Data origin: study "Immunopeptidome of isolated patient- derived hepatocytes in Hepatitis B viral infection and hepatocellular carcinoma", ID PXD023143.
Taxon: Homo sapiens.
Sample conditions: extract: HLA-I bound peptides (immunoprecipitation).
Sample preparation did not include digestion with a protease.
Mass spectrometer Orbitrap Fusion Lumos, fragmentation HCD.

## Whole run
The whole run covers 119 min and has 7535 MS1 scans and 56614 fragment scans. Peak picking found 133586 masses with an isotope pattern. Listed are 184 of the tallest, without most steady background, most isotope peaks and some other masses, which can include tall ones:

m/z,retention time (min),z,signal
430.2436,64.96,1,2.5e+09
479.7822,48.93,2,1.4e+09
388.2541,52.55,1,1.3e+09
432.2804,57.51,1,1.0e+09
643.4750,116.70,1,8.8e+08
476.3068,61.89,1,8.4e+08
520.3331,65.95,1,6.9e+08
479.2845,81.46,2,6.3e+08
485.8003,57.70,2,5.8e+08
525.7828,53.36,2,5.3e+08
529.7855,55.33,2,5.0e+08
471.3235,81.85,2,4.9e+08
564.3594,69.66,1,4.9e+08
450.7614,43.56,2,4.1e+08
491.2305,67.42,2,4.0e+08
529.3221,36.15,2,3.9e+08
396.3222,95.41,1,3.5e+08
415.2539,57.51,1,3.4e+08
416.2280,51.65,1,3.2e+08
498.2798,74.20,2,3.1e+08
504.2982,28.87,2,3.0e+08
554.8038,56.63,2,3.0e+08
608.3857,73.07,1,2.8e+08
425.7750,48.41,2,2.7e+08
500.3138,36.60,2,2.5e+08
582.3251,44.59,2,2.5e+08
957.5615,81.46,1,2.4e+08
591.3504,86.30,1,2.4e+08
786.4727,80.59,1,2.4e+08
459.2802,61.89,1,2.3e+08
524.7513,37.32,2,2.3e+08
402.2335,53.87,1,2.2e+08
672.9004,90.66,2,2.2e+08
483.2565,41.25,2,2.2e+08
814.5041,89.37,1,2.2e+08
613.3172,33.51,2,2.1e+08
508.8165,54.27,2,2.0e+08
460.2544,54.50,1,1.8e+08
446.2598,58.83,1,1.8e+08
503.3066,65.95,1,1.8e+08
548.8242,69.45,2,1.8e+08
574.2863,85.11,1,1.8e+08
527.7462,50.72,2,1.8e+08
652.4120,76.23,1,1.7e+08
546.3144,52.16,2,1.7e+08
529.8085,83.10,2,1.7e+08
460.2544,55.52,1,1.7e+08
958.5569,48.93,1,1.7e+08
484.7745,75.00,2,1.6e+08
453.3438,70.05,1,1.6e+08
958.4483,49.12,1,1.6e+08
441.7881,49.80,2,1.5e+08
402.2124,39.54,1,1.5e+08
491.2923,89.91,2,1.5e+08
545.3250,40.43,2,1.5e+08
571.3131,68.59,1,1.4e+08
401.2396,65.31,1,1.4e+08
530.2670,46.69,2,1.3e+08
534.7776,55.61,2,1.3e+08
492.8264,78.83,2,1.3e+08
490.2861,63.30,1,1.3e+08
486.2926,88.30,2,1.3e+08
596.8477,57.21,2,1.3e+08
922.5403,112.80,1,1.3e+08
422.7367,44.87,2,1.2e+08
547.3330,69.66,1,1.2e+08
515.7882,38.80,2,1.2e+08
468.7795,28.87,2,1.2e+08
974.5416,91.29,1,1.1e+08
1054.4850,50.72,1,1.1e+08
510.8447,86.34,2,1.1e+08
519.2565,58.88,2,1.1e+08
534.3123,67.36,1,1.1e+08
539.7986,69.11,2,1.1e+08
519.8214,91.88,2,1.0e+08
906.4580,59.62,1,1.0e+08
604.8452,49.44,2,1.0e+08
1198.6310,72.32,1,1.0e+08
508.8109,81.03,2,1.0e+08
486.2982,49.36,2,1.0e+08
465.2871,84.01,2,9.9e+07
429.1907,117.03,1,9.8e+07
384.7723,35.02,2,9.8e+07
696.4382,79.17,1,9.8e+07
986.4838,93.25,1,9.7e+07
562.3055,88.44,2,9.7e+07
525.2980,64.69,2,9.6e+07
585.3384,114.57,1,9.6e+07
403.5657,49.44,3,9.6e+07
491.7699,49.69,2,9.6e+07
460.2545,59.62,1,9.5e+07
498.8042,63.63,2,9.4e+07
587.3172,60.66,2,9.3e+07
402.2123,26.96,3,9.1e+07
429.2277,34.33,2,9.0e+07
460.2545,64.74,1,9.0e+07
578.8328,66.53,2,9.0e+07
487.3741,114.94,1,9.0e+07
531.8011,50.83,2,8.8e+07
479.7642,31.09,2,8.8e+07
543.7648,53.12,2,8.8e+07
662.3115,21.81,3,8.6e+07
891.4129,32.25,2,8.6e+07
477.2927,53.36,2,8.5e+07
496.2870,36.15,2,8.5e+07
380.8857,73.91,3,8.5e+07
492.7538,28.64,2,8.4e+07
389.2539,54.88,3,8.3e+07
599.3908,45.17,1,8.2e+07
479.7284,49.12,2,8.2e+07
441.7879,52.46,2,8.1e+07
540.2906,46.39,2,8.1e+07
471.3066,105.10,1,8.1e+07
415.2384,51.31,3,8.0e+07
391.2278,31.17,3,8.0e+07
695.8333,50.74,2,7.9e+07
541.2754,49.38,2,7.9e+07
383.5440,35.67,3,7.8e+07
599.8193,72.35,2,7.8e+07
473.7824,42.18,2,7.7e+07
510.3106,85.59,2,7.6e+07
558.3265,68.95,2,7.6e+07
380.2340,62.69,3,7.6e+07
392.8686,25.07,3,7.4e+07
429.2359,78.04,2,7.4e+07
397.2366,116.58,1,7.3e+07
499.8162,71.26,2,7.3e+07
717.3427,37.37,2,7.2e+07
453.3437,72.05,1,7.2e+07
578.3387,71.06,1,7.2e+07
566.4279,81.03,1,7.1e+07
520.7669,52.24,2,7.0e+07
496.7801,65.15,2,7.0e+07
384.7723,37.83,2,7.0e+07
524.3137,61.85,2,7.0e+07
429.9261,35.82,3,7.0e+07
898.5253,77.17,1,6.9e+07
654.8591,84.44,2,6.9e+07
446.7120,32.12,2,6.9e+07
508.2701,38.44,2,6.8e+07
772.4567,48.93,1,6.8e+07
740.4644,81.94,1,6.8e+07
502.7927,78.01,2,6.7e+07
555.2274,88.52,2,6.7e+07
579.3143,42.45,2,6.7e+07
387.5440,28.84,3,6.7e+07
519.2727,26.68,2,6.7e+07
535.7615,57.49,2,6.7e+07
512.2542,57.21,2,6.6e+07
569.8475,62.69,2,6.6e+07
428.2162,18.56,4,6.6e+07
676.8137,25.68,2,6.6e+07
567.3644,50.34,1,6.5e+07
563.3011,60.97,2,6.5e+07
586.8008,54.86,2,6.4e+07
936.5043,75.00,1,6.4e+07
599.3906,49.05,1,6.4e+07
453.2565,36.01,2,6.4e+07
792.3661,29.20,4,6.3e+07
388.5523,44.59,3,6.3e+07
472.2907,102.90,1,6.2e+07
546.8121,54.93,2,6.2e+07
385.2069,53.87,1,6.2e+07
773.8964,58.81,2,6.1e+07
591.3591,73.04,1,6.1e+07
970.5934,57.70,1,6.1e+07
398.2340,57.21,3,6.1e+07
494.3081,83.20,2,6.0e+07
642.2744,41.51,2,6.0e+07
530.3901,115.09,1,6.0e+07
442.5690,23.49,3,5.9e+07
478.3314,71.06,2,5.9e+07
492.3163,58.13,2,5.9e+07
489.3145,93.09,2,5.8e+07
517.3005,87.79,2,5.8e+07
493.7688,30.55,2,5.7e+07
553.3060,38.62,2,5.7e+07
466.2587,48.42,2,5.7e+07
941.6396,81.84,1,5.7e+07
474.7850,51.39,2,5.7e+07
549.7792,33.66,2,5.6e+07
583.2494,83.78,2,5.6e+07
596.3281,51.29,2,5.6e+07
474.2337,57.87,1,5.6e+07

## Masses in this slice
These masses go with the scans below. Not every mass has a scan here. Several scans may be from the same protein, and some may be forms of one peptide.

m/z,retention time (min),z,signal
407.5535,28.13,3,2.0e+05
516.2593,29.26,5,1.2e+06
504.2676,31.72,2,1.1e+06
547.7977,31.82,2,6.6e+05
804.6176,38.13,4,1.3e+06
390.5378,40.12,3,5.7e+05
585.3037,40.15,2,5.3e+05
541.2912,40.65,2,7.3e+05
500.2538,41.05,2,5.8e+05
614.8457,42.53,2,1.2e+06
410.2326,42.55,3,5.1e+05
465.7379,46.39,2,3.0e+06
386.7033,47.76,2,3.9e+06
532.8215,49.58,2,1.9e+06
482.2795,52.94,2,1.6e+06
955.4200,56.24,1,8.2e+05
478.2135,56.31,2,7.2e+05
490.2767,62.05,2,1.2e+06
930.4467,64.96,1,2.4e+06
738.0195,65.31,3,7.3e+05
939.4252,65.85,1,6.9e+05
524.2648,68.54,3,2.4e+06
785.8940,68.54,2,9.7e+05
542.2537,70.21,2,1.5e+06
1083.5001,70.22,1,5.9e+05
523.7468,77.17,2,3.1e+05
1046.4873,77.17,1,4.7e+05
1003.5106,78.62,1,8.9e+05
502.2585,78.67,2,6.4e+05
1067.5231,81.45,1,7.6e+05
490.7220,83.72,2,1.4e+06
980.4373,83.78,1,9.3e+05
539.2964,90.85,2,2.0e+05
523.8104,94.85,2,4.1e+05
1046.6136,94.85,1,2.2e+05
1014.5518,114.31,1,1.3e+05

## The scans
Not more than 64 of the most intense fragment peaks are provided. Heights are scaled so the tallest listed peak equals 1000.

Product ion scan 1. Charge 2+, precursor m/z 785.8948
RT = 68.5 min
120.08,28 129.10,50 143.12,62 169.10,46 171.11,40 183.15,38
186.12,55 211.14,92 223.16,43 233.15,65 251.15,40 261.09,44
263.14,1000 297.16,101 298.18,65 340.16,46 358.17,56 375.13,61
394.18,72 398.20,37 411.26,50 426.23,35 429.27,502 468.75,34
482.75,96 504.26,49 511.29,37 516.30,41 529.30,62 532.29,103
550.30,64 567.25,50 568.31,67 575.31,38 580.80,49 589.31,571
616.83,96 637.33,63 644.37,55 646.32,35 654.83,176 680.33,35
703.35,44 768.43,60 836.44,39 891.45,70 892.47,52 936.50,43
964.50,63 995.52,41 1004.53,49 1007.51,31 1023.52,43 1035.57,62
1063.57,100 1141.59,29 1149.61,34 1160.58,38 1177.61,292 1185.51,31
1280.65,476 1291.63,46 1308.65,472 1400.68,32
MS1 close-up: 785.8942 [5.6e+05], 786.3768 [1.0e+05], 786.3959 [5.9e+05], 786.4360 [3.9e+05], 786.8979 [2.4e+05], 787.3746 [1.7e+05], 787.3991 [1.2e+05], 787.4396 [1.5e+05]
Identified fragments: 263.14 [y2 +PF] | 394.18 [y3 +M] | 891.45 [y8] | 1004.53 [y9 +I] | 1141.59 [y10 +H] | 1400.68 [y13 +DSG] | 171.11 [b2 +GL] | 567.25 [b6] | 680.33 [b7 +I] | 836.44 [b8 +R] | 964.50 [b10 +GA] | 482.75 [b10++] | 1063.57 [b11 +V] | 532.29 [b11++] | 1177.61 [b12 +N] | 589.31 [b12++] | 1308.65 [b13 +M] | 654.83 [b13++] | 703.35 [b14++ +P] | 1160.58 [b12-NH3] | 580.80 [b12-NH3++] | 1291.63 [b13-NH3] | 646.32 [b13-NH3++] | 143.12 [a2] | 936.50 [a10] | 1035.57 [a11] | 1149.61 [a12] | 1280.65 [a13] | 223.16 [HI-CO internal] | 251.15 [HI internal] | 120.08 [imm. F]
First choice: GLDSGHIRGAVNMPF
Match confidence: 99%

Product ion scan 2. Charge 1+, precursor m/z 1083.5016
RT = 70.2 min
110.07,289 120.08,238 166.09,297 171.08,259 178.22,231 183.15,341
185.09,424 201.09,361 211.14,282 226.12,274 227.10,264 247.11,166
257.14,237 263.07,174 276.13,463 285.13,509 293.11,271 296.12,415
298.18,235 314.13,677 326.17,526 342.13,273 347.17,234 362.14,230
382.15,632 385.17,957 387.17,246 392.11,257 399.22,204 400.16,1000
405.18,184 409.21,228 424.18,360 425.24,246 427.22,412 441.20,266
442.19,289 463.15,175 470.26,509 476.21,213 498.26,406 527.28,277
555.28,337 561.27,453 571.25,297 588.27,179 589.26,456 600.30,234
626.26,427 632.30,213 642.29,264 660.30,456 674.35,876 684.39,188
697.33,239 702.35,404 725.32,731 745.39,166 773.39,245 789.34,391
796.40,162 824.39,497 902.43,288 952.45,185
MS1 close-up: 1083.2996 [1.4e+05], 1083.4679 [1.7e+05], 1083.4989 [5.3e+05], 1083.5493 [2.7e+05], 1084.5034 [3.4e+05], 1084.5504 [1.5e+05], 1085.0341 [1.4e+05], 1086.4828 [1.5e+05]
Identified fragments: 211.14 [b2 +LP] | 298.18 [b3 +S] | 427.22 [b4 +E] | 498.26 [b5 +A] | 555.28 [b6 +G] | 702.35 [b7 +F] | 773.39 [b8 +A] | 902.43 [b9 +E] | 293.11 [y2-H2O] | 183.15 [a2] | 399.22 [a4] | 470.26 [a5] | 527.28 [a6] | 674.35 [a7] | 745.39 [a8] | 120.08 [imm. F]
First choice: LPSEAGFAEY
Match confidence: 90%

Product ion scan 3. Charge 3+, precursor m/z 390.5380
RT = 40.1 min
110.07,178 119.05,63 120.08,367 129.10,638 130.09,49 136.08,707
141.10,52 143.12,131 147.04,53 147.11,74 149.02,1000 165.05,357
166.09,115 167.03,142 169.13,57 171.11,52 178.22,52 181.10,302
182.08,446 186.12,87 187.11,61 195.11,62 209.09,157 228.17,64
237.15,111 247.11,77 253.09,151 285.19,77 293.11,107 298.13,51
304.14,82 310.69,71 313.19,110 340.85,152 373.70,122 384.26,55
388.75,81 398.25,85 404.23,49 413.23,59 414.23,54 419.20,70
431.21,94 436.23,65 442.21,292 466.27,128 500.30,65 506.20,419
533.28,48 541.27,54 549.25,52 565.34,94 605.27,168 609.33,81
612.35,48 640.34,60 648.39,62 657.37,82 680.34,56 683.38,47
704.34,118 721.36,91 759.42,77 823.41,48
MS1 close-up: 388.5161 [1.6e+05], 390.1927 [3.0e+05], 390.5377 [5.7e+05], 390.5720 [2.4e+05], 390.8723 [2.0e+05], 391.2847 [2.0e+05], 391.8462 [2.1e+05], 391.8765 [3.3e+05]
Identified fragments: 182.08 [y1 +Y] | 466.27 [y4 +KGV] | 565.34 [y5 +V] | 304.14 [b2 +RM[Oxidation]] | 506.20 [b4 +SD] | 605.27 [b5 +V] | 704.34 [b6 +V] | 442.21 [b4-CH4SO] | 541.27 [b5-CH4SO] | 640.34 [b6-CH4SO] | 436.23 [b8-H2O++] | 285.19 [VKG internal] | 384.26 [VVKG internal] | 136.08 [imm. Y]
First choice: RM[Oxidation]SDVVKGVY
Match confidence: 99%

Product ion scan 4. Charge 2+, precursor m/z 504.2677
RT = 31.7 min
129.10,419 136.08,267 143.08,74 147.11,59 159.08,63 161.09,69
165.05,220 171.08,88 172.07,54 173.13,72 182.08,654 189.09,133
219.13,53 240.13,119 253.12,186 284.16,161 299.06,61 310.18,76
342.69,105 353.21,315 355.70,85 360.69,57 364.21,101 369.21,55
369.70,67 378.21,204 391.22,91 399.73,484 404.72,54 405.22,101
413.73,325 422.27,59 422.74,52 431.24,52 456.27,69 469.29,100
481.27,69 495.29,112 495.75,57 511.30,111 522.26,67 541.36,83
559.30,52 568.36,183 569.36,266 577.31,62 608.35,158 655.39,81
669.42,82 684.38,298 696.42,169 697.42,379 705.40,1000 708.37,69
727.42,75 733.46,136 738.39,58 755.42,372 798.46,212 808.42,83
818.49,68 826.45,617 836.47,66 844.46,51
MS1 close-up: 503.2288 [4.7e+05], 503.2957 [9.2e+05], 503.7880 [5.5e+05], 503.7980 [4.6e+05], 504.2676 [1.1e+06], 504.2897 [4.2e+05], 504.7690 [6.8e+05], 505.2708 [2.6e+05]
Identified fragments: 182.08 [y1 +Y] | 253.12 [y2 +A] | 708.37 [y6] | 836.47 [y7 +K] | 172.07 [b2 +GN] | 456.27 [b4 +KR] | 684.38 [b6 +LD] | 342.69 [b6++] | 755.42 [b7 +A] | 378.21 [b7++] | 826.45 [b8 +A] | 413.73 [b8++] | 738.39 [b7-NH3] | 369.21 [b7-H2O++] | 369.70 [b7-NH3++] | 404.72 [b8-H2O++] | 405.22 [b8-NH3++] | 727.42 [a7] | 798.46 [a8] | 495.75 [precursor-NH3++] | 136.08 [imm. Y]
First choice: GNKRLDAAY
Match confidence: 99%
Likely co-fragmented peptide: STIPPHVQK (2+, m/z 503.79): 147.11 [y1] | 189.09 [b2] | 511.30 [y4] | 608.35 [y5] | 705.40 [y6] | 818.49 [y7]

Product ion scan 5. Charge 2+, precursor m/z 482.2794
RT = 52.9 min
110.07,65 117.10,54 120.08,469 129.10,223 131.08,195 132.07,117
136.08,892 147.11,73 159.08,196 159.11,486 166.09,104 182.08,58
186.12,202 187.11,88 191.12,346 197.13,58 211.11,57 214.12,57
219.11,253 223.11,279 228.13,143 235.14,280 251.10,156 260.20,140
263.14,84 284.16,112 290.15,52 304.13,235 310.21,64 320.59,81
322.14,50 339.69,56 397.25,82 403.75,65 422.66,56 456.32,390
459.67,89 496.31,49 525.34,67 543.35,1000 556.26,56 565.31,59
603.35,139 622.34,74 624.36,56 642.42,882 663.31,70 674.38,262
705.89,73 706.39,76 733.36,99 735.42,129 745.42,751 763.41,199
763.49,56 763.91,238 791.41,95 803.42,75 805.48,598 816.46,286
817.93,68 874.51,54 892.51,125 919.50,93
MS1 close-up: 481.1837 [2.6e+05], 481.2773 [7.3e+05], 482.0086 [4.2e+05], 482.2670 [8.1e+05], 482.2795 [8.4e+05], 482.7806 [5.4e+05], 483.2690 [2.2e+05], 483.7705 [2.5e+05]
Identified fragments: 147.11 [y1 +K] | 260.20 [y2 +L] | 456.32 [y4 +PV] | 543.35 [y5 +S] | 642.42 [y6 +V] | 805.48 [y7 +Y] | 892.51 [y8 +S] | 159.08 [b2 +AS] | 322.14 [b3 +Y] | 129.10 [y1-H2O] | 525.34 [y5-H2O] | 874.51 [y8-H2O] | 304.13 [b3-H2O] | 131.08 [a2] | 159.11 [VS-CO internal] | 187.11 [VS internal] | 197.13 [PV internal] | 223.11 [SY-CO internal] | 235.14 [YV-CO internal] | 251.10 [SY internal] | 263.14 [YV internal] | 284.16 [VSP internal] | 310.21 [PVL internal] | 397.25 [SPVL internal] | 136.08 [imm. Y]
First choice: ASYVSPVLK
Match confidence: 99%

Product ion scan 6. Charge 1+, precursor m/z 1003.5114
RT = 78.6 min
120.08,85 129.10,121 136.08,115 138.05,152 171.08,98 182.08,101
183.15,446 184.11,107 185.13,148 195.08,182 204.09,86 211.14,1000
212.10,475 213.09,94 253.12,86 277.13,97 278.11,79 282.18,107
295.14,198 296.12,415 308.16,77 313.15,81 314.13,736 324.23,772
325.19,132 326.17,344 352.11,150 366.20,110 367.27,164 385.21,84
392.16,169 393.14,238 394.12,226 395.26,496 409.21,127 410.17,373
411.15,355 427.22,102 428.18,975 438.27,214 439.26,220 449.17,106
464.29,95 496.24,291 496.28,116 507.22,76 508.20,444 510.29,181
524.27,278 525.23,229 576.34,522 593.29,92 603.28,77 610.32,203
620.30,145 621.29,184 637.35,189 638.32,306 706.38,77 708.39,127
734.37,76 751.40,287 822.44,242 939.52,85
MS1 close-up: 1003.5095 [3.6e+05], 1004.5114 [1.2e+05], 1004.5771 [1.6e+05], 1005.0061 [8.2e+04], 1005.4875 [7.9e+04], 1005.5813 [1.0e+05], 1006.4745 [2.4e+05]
Identified fragments: 182.08 [y1 +Y] | 253.12 [y2 +A] | 366.20 [y3 +L] | 576.34 [y5 +PL] | 212.10 [b2 +NP] | 313.15 [b3 +T] | 428.18 [b4 +D] | 525.23 [b5 +P] | 638.32 [b6 +L] | 751.40 [b7 +L] | 822.44 [b8 +A] | 410.17 [b4-H2O] | 411.15 [b4-NH3] | 507.22 [b5-H2O] | 508.20 [b5-NH3] | 620.30 [b6-H2O] | 621.29 [b6-NH3] | 734.37 [b7-NH3] | 184.11 [a2] | 610.32 [a6] | 296.12 [PTD-H2O internal] | 314.13 [PTD internal] | 324.23 [PLL internal] | 326.17 [DPL internal] | 395.26 [PLLA internal] | 427.22 [TDPL internal] | 439.26 [DPLL internal] | 524.27 [PTDPL internal] | 637.35 [PTDPLL internal] | 136.08 [imm. Y]
First choice: NPTDPLLAY
Match confidence: 99%

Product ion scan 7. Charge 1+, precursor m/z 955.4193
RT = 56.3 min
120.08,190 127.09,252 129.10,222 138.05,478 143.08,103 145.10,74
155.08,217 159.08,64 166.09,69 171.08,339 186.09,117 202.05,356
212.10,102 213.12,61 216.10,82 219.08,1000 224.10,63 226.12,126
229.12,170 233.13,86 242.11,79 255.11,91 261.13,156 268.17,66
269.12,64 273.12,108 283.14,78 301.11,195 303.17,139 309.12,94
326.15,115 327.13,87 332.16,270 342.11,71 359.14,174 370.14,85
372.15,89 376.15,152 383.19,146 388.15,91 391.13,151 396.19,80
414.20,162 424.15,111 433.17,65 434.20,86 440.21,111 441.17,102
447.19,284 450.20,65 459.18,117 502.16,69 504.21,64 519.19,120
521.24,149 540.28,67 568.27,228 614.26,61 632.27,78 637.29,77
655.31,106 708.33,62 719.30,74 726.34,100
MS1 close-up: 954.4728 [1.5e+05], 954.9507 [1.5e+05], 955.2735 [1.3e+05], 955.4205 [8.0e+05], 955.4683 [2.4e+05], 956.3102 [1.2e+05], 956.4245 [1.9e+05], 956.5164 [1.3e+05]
Identified fragments: 166.09 [y1 +F] | 219.08 [b2 +AM[Oxidation]] | 332.16 [b3 +I] | 447.19 [b4 +D] | 504.21 [b5 +G] | 632.27 [b6 +Q] | 719.30 [b7 +S] | 434.20 [y4-H2O] | 155.08 [b2-CH4SO] | 268.17 [b3-CH4SO] | 383.19 [b4-CH4SO] | 440.21 [b5-CH4SO] | 568.27 [b6-CH4SO] | 614.26 [b6-H2O] | 655.31 [b7-CH4SO] | 726.34 [b8-CH4SO] | 255.11 [GQS-H2O internal] | 273.12 [GQS internal] | 301.11 [DGQ internal] | 376.15 [M[Oxidation]ID internal] | 388.15 [DGQS internal] | 414.20 [IDGQ internal] | 433.17 [M[Oxidation]IDG internal] | 120.08 [imm. F]
First choice: AM[Oxidation]IDGQSAF
Match confidence: 99%

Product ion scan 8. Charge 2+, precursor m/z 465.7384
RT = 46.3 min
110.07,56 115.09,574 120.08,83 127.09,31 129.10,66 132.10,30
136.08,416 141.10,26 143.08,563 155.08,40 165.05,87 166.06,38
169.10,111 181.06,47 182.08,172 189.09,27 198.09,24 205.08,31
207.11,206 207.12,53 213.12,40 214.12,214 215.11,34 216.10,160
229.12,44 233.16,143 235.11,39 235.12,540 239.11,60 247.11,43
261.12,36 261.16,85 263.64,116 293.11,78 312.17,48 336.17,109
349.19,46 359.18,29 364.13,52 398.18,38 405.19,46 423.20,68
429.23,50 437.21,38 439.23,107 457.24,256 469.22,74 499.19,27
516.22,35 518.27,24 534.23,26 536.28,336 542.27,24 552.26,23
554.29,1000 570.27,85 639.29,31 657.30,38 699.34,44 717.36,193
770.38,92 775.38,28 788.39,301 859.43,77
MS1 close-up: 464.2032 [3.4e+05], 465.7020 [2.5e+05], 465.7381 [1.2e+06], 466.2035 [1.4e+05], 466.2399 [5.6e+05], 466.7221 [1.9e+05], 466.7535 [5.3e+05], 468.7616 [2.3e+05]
Identified fragments: 132.10 [y1 +L] | 457.24 [y4 +HTS] | 554.29 [y5 +P] | 717.36 [y6 +Y] | 359.18 [y6++] | 788.39 [y7 +A] | 859.43 [y8 +A] | 143.08 [b2 +AA] | 214.12 [b3 +A] | 439.23 [y4-H2O] | 536.28 [y5-H2O] | 699.34 [y6-H2O] | 770.38 [y7-H2O] | 115.09 [a2] | 189.09 [TS internal] | 207.11 [AY-CO internal] | 207.12 [PH-CO internal] | 235.11 [AY internal] | 235.12 [PH internal] | 239.11 [HT internal] | 261.12 [YP internal] | 336.17 [PHT internal] | 398.18 [YPH internal] | 423.20 [PHTS internal] | 469.22 [AYPH internal] | 110.07 [imm. H] | 136.08 [imm. Y]
First choice: AAAYPHTSL
Match confidence: 99%

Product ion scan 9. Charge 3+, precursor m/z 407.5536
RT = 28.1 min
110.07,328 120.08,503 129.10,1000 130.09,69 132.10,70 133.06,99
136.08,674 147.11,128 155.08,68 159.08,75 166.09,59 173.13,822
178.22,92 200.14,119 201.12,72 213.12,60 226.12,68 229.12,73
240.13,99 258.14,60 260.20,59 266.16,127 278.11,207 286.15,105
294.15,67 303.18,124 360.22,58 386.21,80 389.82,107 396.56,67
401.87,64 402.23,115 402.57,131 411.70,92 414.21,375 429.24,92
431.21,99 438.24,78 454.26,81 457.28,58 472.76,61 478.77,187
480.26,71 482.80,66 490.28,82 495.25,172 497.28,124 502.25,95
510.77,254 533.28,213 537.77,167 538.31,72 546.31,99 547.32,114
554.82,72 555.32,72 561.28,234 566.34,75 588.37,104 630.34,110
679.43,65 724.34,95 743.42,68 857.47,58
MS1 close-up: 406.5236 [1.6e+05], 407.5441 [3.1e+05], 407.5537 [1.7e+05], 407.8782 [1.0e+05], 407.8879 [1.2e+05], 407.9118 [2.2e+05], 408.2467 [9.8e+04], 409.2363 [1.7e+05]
Identified fragments: 147.11 [y1 +K] | 294.15 [y2 +M[Oxidation]] | 431.21 [y3 +H] | 502.25 [y4 +A] | 630.34 [y5 +K] | 743.42 [y6 +L] | 857.47 [y7 +N] | 429.24 [y7++] | 510.77 [y8++ +Y] | 201.12 [b2 +TV] | 537.77 [b9++] | 129.10 [y1-H2O] | 130.09 [y1-NH3] | 438.24 [y4-CH4SO] | 566.34 [y5-CH4SO] | 679.43 [y6-CH4SO] | 478.77 [y8-CH4SO++] | 173.13 [a2] | 110.07 [imm. H] | 136.08 [imm. Y]
First choice: TVYNLKAHM[Oxidation]K
Match confidence: 99%

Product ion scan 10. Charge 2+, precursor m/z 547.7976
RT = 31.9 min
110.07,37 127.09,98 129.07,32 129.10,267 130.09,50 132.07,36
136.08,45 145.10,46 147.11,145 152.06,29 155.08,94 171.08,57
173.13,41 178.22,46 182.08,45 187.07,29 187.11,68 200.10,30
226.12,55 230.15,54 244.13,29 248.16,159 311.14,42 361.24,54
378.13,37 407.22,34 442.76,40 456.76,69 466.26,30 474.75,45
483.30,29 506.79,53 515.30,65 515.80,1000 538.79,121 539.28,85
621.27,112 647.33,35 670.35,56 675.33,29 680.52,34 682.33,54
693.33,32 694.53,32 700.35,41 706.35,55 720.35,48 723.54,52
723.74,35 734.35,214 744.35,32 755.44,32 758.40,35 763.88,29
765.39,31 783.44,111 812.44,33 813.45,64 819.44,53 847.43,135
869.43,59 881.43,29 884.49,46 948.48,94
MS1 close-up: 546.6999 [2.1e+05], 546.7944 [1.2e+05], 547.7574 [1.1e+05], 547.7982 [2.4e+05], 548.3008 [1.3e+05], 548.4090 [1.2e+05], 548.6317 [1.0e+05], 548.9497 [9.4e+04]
Identified fragments: 147.11 [y1 +K] | 248.16 [y2 +T] | 361.24 [y3 +L] | 621.27 [b5] | 311.14 [b5++] | 734.35 [b6 +I] | 847.43 [b7 +L] | 948.48 [b8 +T] | 474.75 [b8++] | 129.10 [y1-H2O] | 130.09 [y1-NH3] | 230.15 [y2-H2O] | 670.35 [b6-CH4SO] | 783.44 [b7-CH4SO] | 884.49 [b8-CH4SO] | 706.35 [a6] | 819.44 [a7] | 515.80 [precursor-CH4SO++] | 538.79 [precursor-H2O++] | 539.28 [precursor-NH3++] | 378.13 [TEM[Oxidation] internal]
First choice: RSTEM[Oxidation]ILTK
Match confidence: 99%

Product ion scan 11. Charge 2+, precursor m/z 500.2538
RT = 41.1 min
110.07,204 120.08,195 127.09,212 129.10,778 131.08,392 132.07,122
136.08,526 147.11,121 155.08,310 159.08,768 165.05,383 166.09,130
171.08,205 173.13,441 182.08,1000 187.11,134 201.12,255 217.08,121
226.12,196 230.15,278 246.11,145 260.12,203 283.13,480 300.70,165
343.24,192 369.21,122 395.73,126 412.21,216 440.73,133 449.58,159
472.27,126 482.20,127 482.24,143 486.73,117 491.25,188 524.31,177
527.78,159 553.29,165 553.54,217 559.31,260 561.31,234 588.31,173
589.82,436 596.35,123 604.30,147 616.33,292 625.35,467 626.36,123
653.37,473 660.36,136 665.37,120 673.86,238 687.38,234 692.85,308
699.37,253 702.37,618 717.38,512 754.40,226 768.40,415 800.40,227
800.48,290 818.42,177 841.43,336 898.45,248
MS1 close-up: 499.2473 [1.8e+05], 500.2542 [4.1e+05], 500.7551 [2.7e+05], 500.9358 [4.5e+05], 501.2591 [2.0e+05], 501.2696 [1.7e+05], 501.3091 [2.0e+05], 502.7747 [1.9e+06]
Identified fragments: 182.08 [y1 +Y] | 283.13 [y2 +T] | 524.31 [y4 +KI] | 754.40 [y6 +ET] | 841.43 [y7 +S] | 898.45 [y8 +G] | 159.08 [b2 +TG] | 246.11 [b3 +S] | 604.30 [b6 +ETK] | 717.38 [b7 +I] | 818.42 [b8 +T] | 412.21 [y7-H2O++] | 440.73 [y8-H2O++] | 699.37 [b7-H2O] | 131.08 [a2] | 491.25 [precursor-H2O++] | 343.24 [TKI internal] | 472.27 [ETKI internal] | 136.08 [imm. Y]
First choice: TGSETKITY
Match confidence: 99%

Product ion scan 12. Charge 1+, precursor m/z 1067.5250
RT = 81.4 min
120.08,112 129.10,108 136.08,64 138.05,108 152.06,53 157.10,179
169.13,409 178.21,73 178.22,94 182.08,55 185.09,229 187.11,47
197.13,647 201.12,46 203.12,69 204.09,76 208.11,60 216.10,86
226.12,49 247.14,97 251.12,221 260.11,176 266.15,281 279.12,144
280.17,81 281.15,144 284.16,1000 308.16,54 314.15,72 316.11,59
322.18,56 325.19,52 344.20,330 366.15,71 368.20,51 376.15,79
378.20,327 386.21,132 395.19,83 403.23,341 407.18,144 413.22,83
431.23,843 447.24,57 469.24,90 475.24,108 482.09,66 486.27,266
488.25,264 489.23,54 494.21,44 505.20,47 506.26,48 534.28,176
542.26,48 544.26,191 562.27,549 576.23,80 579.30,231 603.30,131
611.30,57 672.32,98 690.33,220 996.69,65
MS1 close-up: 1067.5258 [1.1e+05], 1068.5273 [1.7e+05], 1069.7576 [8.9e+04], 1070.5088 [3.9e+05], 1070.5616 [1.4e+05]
Identified fragments: 182.08 [y1 +Y] | 281.15 [y2 +V] | 378.20 [y3 +P] | 506.26 [y4 +Q] | 185.09 [b2 +SP] | 284.16 [b3 +V] | 431.23 [b4 +F] | 562.27 [b5 +M] | 690.33 [b6 +Q] | 488.25 [y4-H2O] | 489.23 [y4-NH3] | 413.22 [b4-H2O] | 544.26 [b5-H2O] | 672.32 [b6-H2O] | 157.10 [a2] | 403.23 [a4] | 534.28 [a5] | 169.13 [PV-CO internal] | 197.13 [PV internal] | 226.12 [QP internal] | 247.14 [VF internal] | 251.12 [FM-CO internal] | 260.11 [MQ internal] | 279.12 [FM internal] | 325.19 [QPV internal] | 344.20 [PVF internal] | 407.18 [FMQ internal] | 475.24 [PVFM internal] | 603.30 [PVFMQ internal] | 120.08 [imm. F] | 136.08 [imm. Y]
First choice: SPVFMQPVY
Match confidence: 99%

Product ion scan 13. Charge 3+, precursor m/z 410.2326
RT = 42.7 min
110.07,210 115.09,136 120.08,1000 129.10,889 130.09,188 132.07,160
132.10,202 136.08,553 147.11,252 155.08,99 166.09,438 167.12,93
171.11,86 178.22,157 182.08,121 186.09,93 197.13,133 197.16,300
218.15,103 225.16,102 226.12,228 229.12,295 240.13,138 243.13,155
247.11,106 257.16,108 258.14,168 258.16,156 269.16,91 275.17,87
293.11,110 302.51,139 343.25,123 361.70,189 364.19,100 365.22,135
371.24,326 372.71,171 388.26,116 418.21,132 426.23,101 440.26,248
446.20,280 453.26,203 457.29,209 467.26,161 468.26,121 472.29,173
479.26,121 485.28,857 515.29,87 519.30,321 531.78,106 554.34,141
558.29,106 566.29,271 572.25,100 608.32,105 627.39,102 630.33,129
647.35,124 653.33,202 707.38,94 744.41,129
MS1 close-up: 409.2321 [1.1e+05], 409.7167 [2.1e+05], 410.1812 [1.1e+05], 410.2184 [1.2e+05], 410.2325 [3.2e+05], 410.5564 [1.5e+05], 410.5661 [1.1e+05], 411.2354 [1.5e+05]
Identified fragments: 147.11 [y1 +K] | 275.17 [y2 +Q] | 388.26 [y3 +L] | 519.30 [y4 +M] | 647.35 [y5 +Q] | 744.41 [y6 +P] | 372.71 [y6++] | 258.16 [b2 +RT] | 371.24 [b3 +L] | 485.28 [b4 +N] | 129.10 [y1-H2O] | 130.09 [y1-NH3] | 257.16 [y2-H2O] | 258.14 [y2-NH3] | 630.33 [y5-NH3] | 364.19 [y6-NH3++] | 468.26 [b4-NH3] | 343.25 [a3] | 457.29 [a4] | 426.23 [TLNP internal]
First choice: RTLNPQMLQK
Match confidence: 99%

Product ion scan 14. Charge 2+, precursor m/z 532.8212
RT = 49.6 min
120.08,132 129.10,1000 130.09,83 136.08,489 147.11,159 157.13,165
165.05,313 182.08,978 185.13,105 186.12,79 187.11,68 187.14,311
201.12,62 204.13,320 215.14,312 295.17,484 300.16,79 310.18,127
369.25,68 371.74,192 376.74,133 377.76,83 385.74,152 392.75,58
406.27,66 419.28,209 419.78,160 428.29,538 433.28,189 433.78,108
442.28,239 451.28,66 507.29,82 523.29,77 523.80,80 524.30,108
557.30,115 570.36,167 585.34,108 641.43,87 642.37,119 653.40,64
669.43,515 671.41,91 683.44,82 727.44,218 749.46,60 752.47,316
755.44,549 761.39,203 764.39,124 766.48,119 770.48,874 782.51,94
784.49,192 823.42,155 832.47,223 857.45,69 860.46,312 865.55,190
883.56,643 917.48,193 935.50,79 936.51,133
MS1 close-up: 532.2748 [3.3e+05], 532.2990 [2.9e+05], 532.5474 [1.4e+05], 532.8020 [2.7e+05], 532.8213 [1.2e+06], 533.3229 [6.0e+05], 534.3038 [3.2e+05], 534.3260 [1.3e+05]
Identified fragments: 182.08 [y1 +Y] | 295.17 [y2 +L] | 570.36 [b5] | 669.43 [b6 +V] | 770.48 [b7 +T] | 385.74 [b7++] | 883.56 [b8 +L] | 442.28 [b8++] | 752.47 [b7-H2O] | 376.74 [b7-H2O++] | 865.55 [b8-H2O] | 433.28 [b8-H2O++] | 433.78 [b8-NH3++] | 641.43 [a6] | 300.16 [EAV internal] | 136.08 [imm. Y]
First choice: KLKEAVTLY
Match confidence: 95%

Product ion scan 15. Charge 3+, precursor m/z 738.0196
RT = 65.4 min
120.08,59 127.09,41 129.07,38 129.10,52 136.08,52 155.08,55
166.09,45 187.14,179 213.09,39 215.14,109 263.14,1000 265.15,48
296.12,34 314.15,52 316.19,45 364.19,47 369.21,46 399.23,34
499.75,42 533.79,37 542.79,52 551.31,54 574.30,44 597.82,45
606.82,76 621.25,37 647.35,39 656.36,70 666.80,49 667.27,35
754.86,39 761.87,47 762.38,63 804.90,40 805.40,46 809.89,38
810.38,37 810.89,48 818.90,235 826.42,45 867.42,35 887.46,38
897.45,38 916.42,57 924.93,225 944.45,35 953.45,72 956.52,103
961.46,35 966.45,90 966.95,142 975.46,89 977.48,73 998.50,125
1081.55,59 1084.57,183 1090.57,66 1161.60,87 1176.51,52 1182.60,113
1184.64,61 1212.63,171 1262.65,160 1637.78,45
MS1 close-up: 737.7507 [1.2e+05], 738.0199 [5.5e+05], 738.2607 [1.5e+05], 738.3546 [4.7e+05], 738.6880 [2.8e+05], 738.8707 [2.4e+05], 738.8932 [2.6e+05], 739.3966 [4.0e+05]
Identified fragments: 166.09 [y1 +F] | 263.14 [y2 +P] | 364.19 [y3 +T] | 129.07 [b2 +GA] | 314.15 [b5 +GGA] | 574.30 [b7 +LF] | 1081.55 [b11] | 1182.60 [b12 +T] | 761.87 [b15++ +PEN] | 818.90 [b16++ +N] | 867.42 [b17++ +P] | 924.93 [b18++ +D] | 975.46 [b19++ +T] | 809.89 [b16-H2O++] | 810.38 [b16-NH3++] | 916.42 [b18-NH3++] | 966.45 [b19-H2O++] | 966.95 [b19-NH3++] | 213.09 [PD internal] | 120.08 [imm. F] | 762.38 [b15++ isotope] | 810.89 [b16-NH3++ isotope]
First choice: GAGGALFVHRDTPENNPDTPF
Match confidence: 99%
Likely co-fragmented peptide: TLTALDRGQQQVF (2+, m/z 738.89): 215.14 [b2] | 265.15 [y2] | 316.19 [b3] | 956.52 [b9] | 977.48 [y8] | 1084.57 [b10] | 1090.57 [y9] | 1161.60 [y10] | 1212.63 [b11] | 1262.65 [y11]

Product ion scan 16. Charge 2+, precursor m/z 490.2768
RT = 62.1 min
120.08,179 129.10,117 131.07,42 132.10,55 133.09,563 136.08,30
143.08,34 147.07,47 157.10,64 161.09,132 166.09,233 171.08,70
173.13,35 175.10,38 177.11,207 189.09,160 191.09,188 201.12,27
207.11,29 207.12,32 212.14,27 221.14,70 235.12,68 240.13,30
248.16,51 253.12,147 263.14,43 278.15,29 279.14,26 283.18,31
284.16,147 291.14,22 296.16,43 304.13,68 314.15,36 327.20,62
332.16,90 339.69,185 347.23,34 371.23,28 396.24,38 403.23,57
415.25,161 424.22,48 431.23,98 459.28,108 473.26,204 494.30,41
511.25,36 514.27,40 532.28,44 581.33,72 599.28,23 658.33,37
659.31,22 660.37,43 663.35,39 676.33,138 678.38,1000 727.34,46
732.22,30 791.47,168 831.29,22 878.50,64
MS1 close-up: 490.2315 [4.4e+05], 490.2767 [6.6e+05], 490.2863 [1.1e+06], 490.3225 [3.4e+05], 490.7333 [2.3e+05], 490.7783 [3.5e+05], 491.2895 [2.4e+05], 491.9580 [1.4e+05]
Identified fragments: 248.16 [y2 +TK] | 347.23 [y3 +V] | 494.30 [y4 +F] | 581.33 [y5 +S] | 678.38 [y6 +P] | 339.69 [y6++] | 791.47 [y7 +L] | 396.24 [y7++] | 878.50 [y8 +S] | 189.09 [b2 +TS] | 129.10 [y1-H2O] | 660.37 [y6-H2O] | 171.08 [b2-H2O] | 284.16 [b3-H2O] | 161.09 [a2] | 314.15 [PSF-H2O internal] | 332.16 [PSF internal] | 431.23 [PSFV internal] | 532.28 [PSFVT internal] | 120.08 [imm. F]
First choice: TSLPSFVTK
Match confidence: 98%

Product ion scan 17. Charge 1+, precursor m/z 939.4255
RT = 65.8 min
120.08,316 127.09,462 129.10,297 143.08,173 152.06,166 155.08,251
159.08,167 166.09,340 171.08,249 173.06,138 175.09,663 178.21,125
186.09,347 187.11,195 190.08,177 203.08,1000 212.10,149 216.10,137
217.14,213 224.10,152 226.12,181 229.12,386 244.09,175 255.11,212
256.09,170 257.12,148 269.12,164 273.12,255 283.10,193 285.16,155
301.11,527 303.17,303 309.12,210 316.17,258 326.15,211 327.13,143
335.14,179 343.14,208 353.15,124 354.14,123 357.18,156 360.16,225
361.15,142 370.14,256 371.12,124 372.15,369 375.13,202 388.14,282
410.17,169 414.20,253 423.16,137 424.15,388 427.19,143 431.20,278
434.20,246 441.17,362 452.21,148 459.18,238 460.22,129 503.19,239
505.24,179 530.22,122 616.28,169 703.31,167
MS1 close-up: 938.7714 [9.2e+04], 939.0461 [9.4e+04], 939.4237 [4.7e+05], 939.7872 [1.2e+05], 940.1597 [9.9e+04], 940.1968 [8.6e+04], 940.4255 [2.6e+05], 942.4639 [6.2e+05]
Relative to scan 7, the neutral mass is about 15.99 Da lighter. Shared peaks include that scan's y1. Shifted by that mass: scan 7's b2 to 203.08, b3 to 316.17, b4 to 431.20, b6 to 616.28, b7 to 703.31.
Identified fragments: 166.09 [y1 +F] | 452.21 [y4 +QSA] | 203.08 [b2 +AM] | 316.17 [b3 +I] | 431.20 [b4 +D] | 616.28 [b6 +GQ] | 703.31 [b7 +S] | 434.20 [y4-H2O] | 175.09 [a2] | 255.11 [GQS-H2O internal] | 273.12 [GQS internal] | 301.11 [DGQ internal] | 360.16 [MID internal] | 388.14 [DGQS internal] | 414.20 [IDGQ internal] | 120.08 [imm. F]
First choice: AMIDGQSAF
Match confidence: 99%

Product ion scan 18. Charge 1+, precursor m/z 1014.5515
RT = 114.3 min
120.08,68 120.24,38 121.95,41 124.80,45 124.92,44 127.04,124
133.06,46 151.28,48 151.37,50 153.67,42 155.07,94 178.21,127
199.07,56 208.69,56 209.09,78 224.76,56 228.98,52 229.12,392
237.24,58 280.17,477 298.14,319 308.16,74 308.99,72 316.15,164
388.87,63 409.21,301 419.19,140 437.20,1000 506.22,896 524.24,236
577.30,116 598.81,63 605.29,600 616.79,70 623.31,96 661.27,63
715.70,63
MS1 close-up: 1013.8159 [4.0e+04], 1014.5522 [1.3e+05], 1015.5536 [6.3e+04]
Identified fragments: 209.09 [b2 +[Gln->pyro-Glu]-QP] | 308.16 [b3 +V] | 437.20 [b4 +E] | 524.24 [b5 +S] | 623.31 [b6 +V] | 419.19 [b4-H2O] | 506.22 [b5-H2O] | 605.29 [b6-H2O] | 280.17 [a3] | 409.21 [a4] | 229.12 [VE internal] | 298.14 [VES-H2O internal] | 316.15 [VES internal] | 120.08 [imm. F]
First choice: [Gln->pyro-Glu]-QPVESVLLF
Match confidence: 99%

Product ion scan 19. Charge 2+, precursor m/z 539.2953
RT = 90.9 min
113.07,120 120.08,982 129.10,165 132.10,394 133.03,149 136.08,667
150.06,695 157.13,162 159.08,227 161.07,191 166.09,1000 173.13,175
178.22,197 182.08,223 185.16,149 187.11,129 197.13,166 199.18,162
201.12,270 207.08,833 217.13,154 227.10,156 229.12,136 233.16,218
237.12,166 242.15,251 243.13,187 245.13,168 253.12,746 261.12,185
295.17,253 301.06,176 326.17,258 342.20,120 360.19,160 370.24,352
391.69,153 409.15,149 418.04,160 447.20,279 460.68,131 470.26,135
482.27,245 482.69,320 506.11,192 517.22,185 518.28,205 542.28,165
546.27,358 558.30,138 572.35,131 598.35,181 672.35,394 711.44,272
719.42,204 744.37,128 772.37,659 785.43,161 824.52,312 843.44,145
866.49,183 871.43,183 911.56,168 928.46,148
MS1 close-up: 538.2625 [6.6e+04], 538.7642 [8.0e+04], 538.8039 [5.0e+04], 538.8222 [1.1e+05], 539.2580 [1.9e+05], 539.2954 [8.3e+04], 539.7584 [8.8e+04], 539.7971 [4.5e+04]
Identified fragments: 132.10 [y1 +L] | 295.17 [y2 +Y] | 342.20 [b3 +LLD] | 542.28 [b5 +EA] | 199.18 [a2] | 136.08 [imm. Y]
First choice: LLDEAIQYL
Match confidence: 90%

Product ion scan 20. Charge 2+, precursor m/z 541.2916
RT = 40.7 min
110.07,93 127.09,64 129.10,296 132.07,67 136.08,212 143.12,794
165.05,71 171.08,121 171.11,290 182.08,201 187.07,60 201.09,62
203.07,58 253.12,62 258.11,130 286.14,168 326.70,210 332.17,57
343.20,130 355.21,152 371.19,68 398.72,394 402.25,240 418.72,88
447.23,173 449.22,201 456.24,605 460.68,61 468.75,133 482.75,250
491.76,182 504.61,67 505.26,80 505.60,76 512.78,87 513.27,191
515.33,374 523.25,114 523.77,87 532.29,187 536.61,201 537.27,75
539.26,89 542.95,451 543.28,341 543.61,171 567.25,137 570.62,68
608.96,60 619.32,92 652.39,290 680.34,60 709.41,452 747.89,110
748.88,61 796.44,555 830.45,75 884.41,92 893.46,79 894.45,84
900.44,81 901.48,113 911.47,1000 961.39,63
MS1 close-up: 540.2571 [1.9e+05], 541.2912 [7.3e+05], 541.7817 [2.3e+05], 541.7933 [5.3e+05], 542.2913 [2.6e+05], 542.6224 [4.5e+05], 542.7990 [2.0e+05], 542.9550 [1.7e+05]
Compared with scan 1, this peptide measures about 489.21 Da lighter. Recurring here: that scan's b2, b6, b7 and b10++. Shifted by that mass: scan 1's y8 to 402.25 (y4 here), y9 to 515.33 (y5 here), y10 to 652.39 (y6 here), y13 to 911.47 (y9 here).
Identified fragments: 402.25 [y4] | 515.33 [y5 +I] | 652.39 [y6 +H] | 326.70 [y6++] | 709.41 [y7 +G] | 355.21 [y7++] | 796.44 [y8 +S] | 398.72 [y8++] | 911.47 [y9 +D] | 456.24 [y9++] | 512.78 [y10++ +L] | 171.11 [b2 +GL] | 286.14 [b3 +D] | 567.25 [b6 +SGH] | 680.34 [b7 +I] | 418.72 [b8++ +R] | 893.46 [b9 +G] | 447.23 [b9++] | 482.75 [b10++ +A] | 143.12 [a2] | 539.26 [a6] | 532.29 [precursor-H2O++] | 203.07 [DS internal] | 110.07 [imm. H] | 894.45 [b9 isotope]
First choice: GLDSGHIRGAV
Match confidence: 99%

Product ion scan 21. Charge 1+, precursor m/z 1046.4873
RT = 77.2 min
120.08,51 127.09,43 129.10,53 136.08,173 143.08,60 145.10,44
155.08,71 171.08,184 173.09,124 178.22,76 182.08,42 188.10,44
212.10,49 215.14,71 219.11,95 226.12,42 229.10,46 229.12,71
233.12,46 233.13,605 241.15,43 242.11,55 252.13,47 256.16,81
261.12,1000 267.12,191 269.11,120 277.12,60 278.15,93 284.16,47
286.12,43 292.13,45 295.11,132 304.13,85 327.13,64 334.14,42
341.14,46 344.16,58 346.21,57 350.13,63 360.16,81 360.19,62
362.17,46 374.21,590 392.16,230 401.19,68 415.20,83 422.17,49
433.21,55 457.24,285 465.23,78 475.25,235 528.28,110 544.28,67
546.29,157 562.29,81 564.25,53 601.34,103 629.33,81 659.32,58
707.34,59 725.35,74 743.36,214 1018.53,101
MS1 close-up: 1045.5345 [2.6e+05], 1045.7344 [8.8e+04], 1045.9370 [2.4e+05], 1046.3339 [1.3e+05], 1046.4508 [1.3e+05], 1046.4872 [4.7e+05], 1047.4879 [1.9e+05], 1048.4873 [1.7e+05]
Identified fragments: 182.08 [y1 +Y] | 269.11 [y2 +S] | 743.36 [y6] | 173.09 [b2 +TA] | 304.13 [b3 +M] | 401.19 [b4 +P] | 564.25 [b5 +Y] | 465.23 [y4-H2O] | 725.35 [y6-H2O] | 659.32 [b6-H2O] | 145.10 [a2] | 136.08 [imm. Y]
First choice: TAMPYLTSY
Match confidence: 99%

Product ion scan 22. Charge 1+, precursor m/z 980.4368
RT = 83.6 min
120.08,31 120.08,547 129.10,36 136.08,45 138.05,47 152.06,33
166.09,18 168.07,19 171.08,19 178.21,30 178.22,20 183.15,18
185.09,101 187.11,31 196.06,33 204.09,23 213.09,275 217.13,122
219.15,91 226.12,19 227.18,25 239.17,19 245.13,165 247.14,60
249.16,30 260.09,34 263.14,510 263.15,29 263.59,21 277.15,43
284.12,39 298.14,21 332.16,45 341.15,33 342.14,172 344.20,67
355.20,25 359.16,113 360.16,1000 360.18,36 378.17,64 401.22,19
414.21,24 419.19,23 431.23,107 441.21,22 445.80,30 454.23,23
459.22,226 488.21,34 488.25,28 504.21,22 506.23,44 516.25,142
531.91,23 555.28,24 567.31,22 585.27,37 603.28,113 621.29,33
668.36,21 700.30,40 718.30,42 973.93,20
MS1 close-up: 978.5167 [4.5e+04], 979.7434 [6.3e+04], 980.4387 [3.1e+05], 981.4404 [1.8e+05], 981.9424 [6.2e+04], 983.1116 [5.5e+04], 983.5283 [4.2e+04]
Identified fragments: 166.09 [y1 +F] | 263.14 [y2 +P] | 378.17 [y3 +D] | 621.29 [y6 +VGS] | 213.09 [b2 +DP] | 360.16 [b3 +F] | 459.22 [b4 +V] | 516.25 [b5 +G] | 603.28 [b6 +S] | 718.30 [b7 +D] | 245.13 [y2-H2O] | 504.21 [y5-H2O] | 441.21 [b4-H2O] | 585.27 [b6-H2O] | 700.30 [b7-H2O] | 185.09 [a2] | 332.16 [a3] | 431.23 [a4] | 488.25 [a5] | 219.15 [FV-CO internal] | 247.14 [FV internal] | 260.09 [GSD internal] | 344.20 [PFV internal] | 359.16 [VGSD internal] | 401.22 [PFVG internal] | 120.08 [imm. F]
First choice: DPFVGSDPF
Match confidence: 99%

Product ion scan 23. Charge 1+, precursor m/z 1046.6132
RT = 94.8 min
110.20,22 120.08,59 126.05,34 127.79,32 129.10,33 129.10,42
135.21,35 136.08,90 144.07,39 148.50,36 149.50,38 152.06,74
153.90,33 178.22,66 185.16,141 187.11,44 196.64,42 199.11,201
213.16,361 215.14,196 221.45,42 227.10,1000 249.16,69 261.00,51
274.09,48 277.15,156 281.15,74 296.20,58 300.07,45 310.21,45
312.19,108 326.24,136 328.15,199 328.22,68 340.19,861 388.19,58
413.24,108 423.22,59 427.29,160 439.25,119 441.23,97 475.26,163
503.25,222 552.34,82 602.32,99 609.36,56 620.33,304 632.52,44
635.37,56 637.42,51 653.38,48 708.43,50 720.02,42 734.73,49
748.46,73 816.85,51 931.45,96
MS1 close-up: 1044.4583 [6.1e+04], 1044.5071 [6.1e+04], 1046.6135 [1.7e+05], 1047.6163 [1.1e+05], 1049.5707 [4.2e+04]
Identified fragments: 281.15 [y2 +YV] | 620.33 [y5 +PEI] | 213.16 [b2 +VL] | 326.24 [b3 +L] | 427.29 [b4 +T] | 653.38 [b6 +PE] | 602.32 [y5-H2O] | 635.37 [b6-H2O] | 748.46 [b7-H2O] | 185.16 [a2] | 310.21 [LLT-H2O internal] | 312.19 [LTP internal] | 328.15 [TPE internal] | 328.22 [LLT internal] | 340.19 [PEI internal] | 441.23 [LTPE internal] | 503.25 [PEIY internal] | 136.08 [imm. Y]
First choice: VLLTPEIYV
Match confidence: 99%

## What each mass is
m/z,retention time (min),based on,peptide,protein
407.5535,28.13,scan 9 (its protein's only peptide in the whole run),TVYNLKAHM[Oxidation]K,ZXDA (or a close relative) (rests on one peptide)
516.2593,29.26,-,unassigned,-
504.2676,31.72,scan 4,GNKRLDAAY,YTHDF2 (or a close relative)
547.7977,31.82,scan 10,RSTEM[Oxidation]ILTK,MGA
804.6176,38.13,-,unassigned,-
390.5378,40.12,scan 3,RM[Oxidation]SDVVKGVY,LARP4
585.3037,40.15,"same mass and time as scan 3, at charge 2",RM[Oxidation]SDVVKGVY,LARP4
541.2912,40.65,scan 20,GLDSGHIRGAV,TST
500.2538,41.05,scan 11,TGSETKITY,MGA
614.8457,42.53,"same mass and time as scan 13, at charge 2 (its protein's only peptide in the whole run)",RTLNPQMLQK,SDAD1 (rests on one peptide)
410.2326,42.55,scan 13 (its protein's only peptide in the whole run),RTLNPQMLQK,SDAD1 (rests on one peptide)
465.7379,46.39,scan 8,AAAYPHTSL,RERE
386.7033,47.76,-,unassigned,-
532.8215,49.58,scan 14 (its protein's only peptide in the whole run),KLKEAVTLY,FBXO38 (rests on one peptide)
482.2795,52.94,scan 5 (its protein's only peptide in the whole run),ASYVSPVLK,PCSK7 (rests on one peptide)
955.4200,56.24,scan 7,AM[Oxidation]IDGQSAF,YTHDF2
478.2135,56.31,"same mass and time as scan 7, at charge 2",AM[Oxidation]IDGQSAF,YTHDF2
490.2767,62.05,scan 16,TSLPSFVTK,PTAR1
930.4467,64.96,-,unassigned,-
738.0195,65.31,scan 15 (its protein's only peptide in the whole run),GAGGALFVHRDTPENNPDTPF,NDUFV2 (rests on one peptide)
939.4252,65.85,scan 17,AMIDGQSAF,YTHDF2
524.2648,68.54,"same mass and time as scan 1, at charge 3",GLDSGHIRGAVNMPF,TST
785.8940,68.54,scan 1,GLDSGHIRGAVNMPF,TST
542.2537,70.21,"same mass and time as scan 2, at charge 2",LPSEAGFAEY,TST
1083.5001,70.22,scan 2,LPSEAGFAEY,TST
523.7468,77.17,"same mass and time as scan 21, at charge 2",TAMPYLTSY,YTHDF2
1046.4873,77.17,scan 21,TAMPYLTSY,YTHDF2
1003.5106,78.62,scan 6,NPTDPLLAY,RERE
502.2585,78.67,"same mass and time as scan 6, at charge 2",NPTDPLLAY,RERE
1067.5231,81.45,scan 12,SPVFMQPVY,LARP4
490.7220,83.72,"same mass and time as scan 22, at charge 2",DPFVGSDPF,EPS15
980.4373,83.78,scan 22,DPFVGSDPF,EPS15
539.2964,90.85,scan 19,LLDEAIQYL,UBE4A
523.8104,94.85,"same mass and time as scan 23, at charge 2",VLLTPEIYV,UBE4A
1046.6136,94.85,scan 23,VLLTPEIYV,UBE4A
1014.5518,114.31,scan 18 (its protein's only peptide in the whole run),[Gln->pyro-Glu]-QPVESVLLF,UTP15 (rests on one peptide)

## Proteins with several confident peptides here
- Scans 1, 2 and 20: 3 peptides of Thiosulfate sulfurtransferase (TST, Q16762). These scans cover residues 75-84 and 199-213 of its 297 residues.
- Scans 3 and 12: 2 peptides of La-related protein 4 (LARP4, Q71RC2). These scans cover residues 303-311 and 503-512 of its 724 residues.
- Scans 4, 7, 17 and 21: 3 peptides of YTH domain-containing family protein 2 (YTHDF2, Q9Y5A9). These scans cover residues 81-89, 163-171 and 438-446 of its 579 residues. 1 of the peptides could also come from a close relative.
- Scans 6 and 8: 2 peptides of Arginine-glutamic acid dipeptide repeats protein (RERE, Q9P2R6). These scans cover residues 890-898 and 1279-1287 of its 1566 residues.
- Scans 10 and 11: 2 peptides of MAX gene-associated protein (MGA, Q8IWI9). These scans cover residues 91-99 and 1916-1924 of its 3065 residues.
- Scans 19 and 23: 2 peptides of Ubiquitin conjugation factor E4 A (UBE4A, Q14139). These scans cover residues 213-221 and 798-806 of its 1066 residues.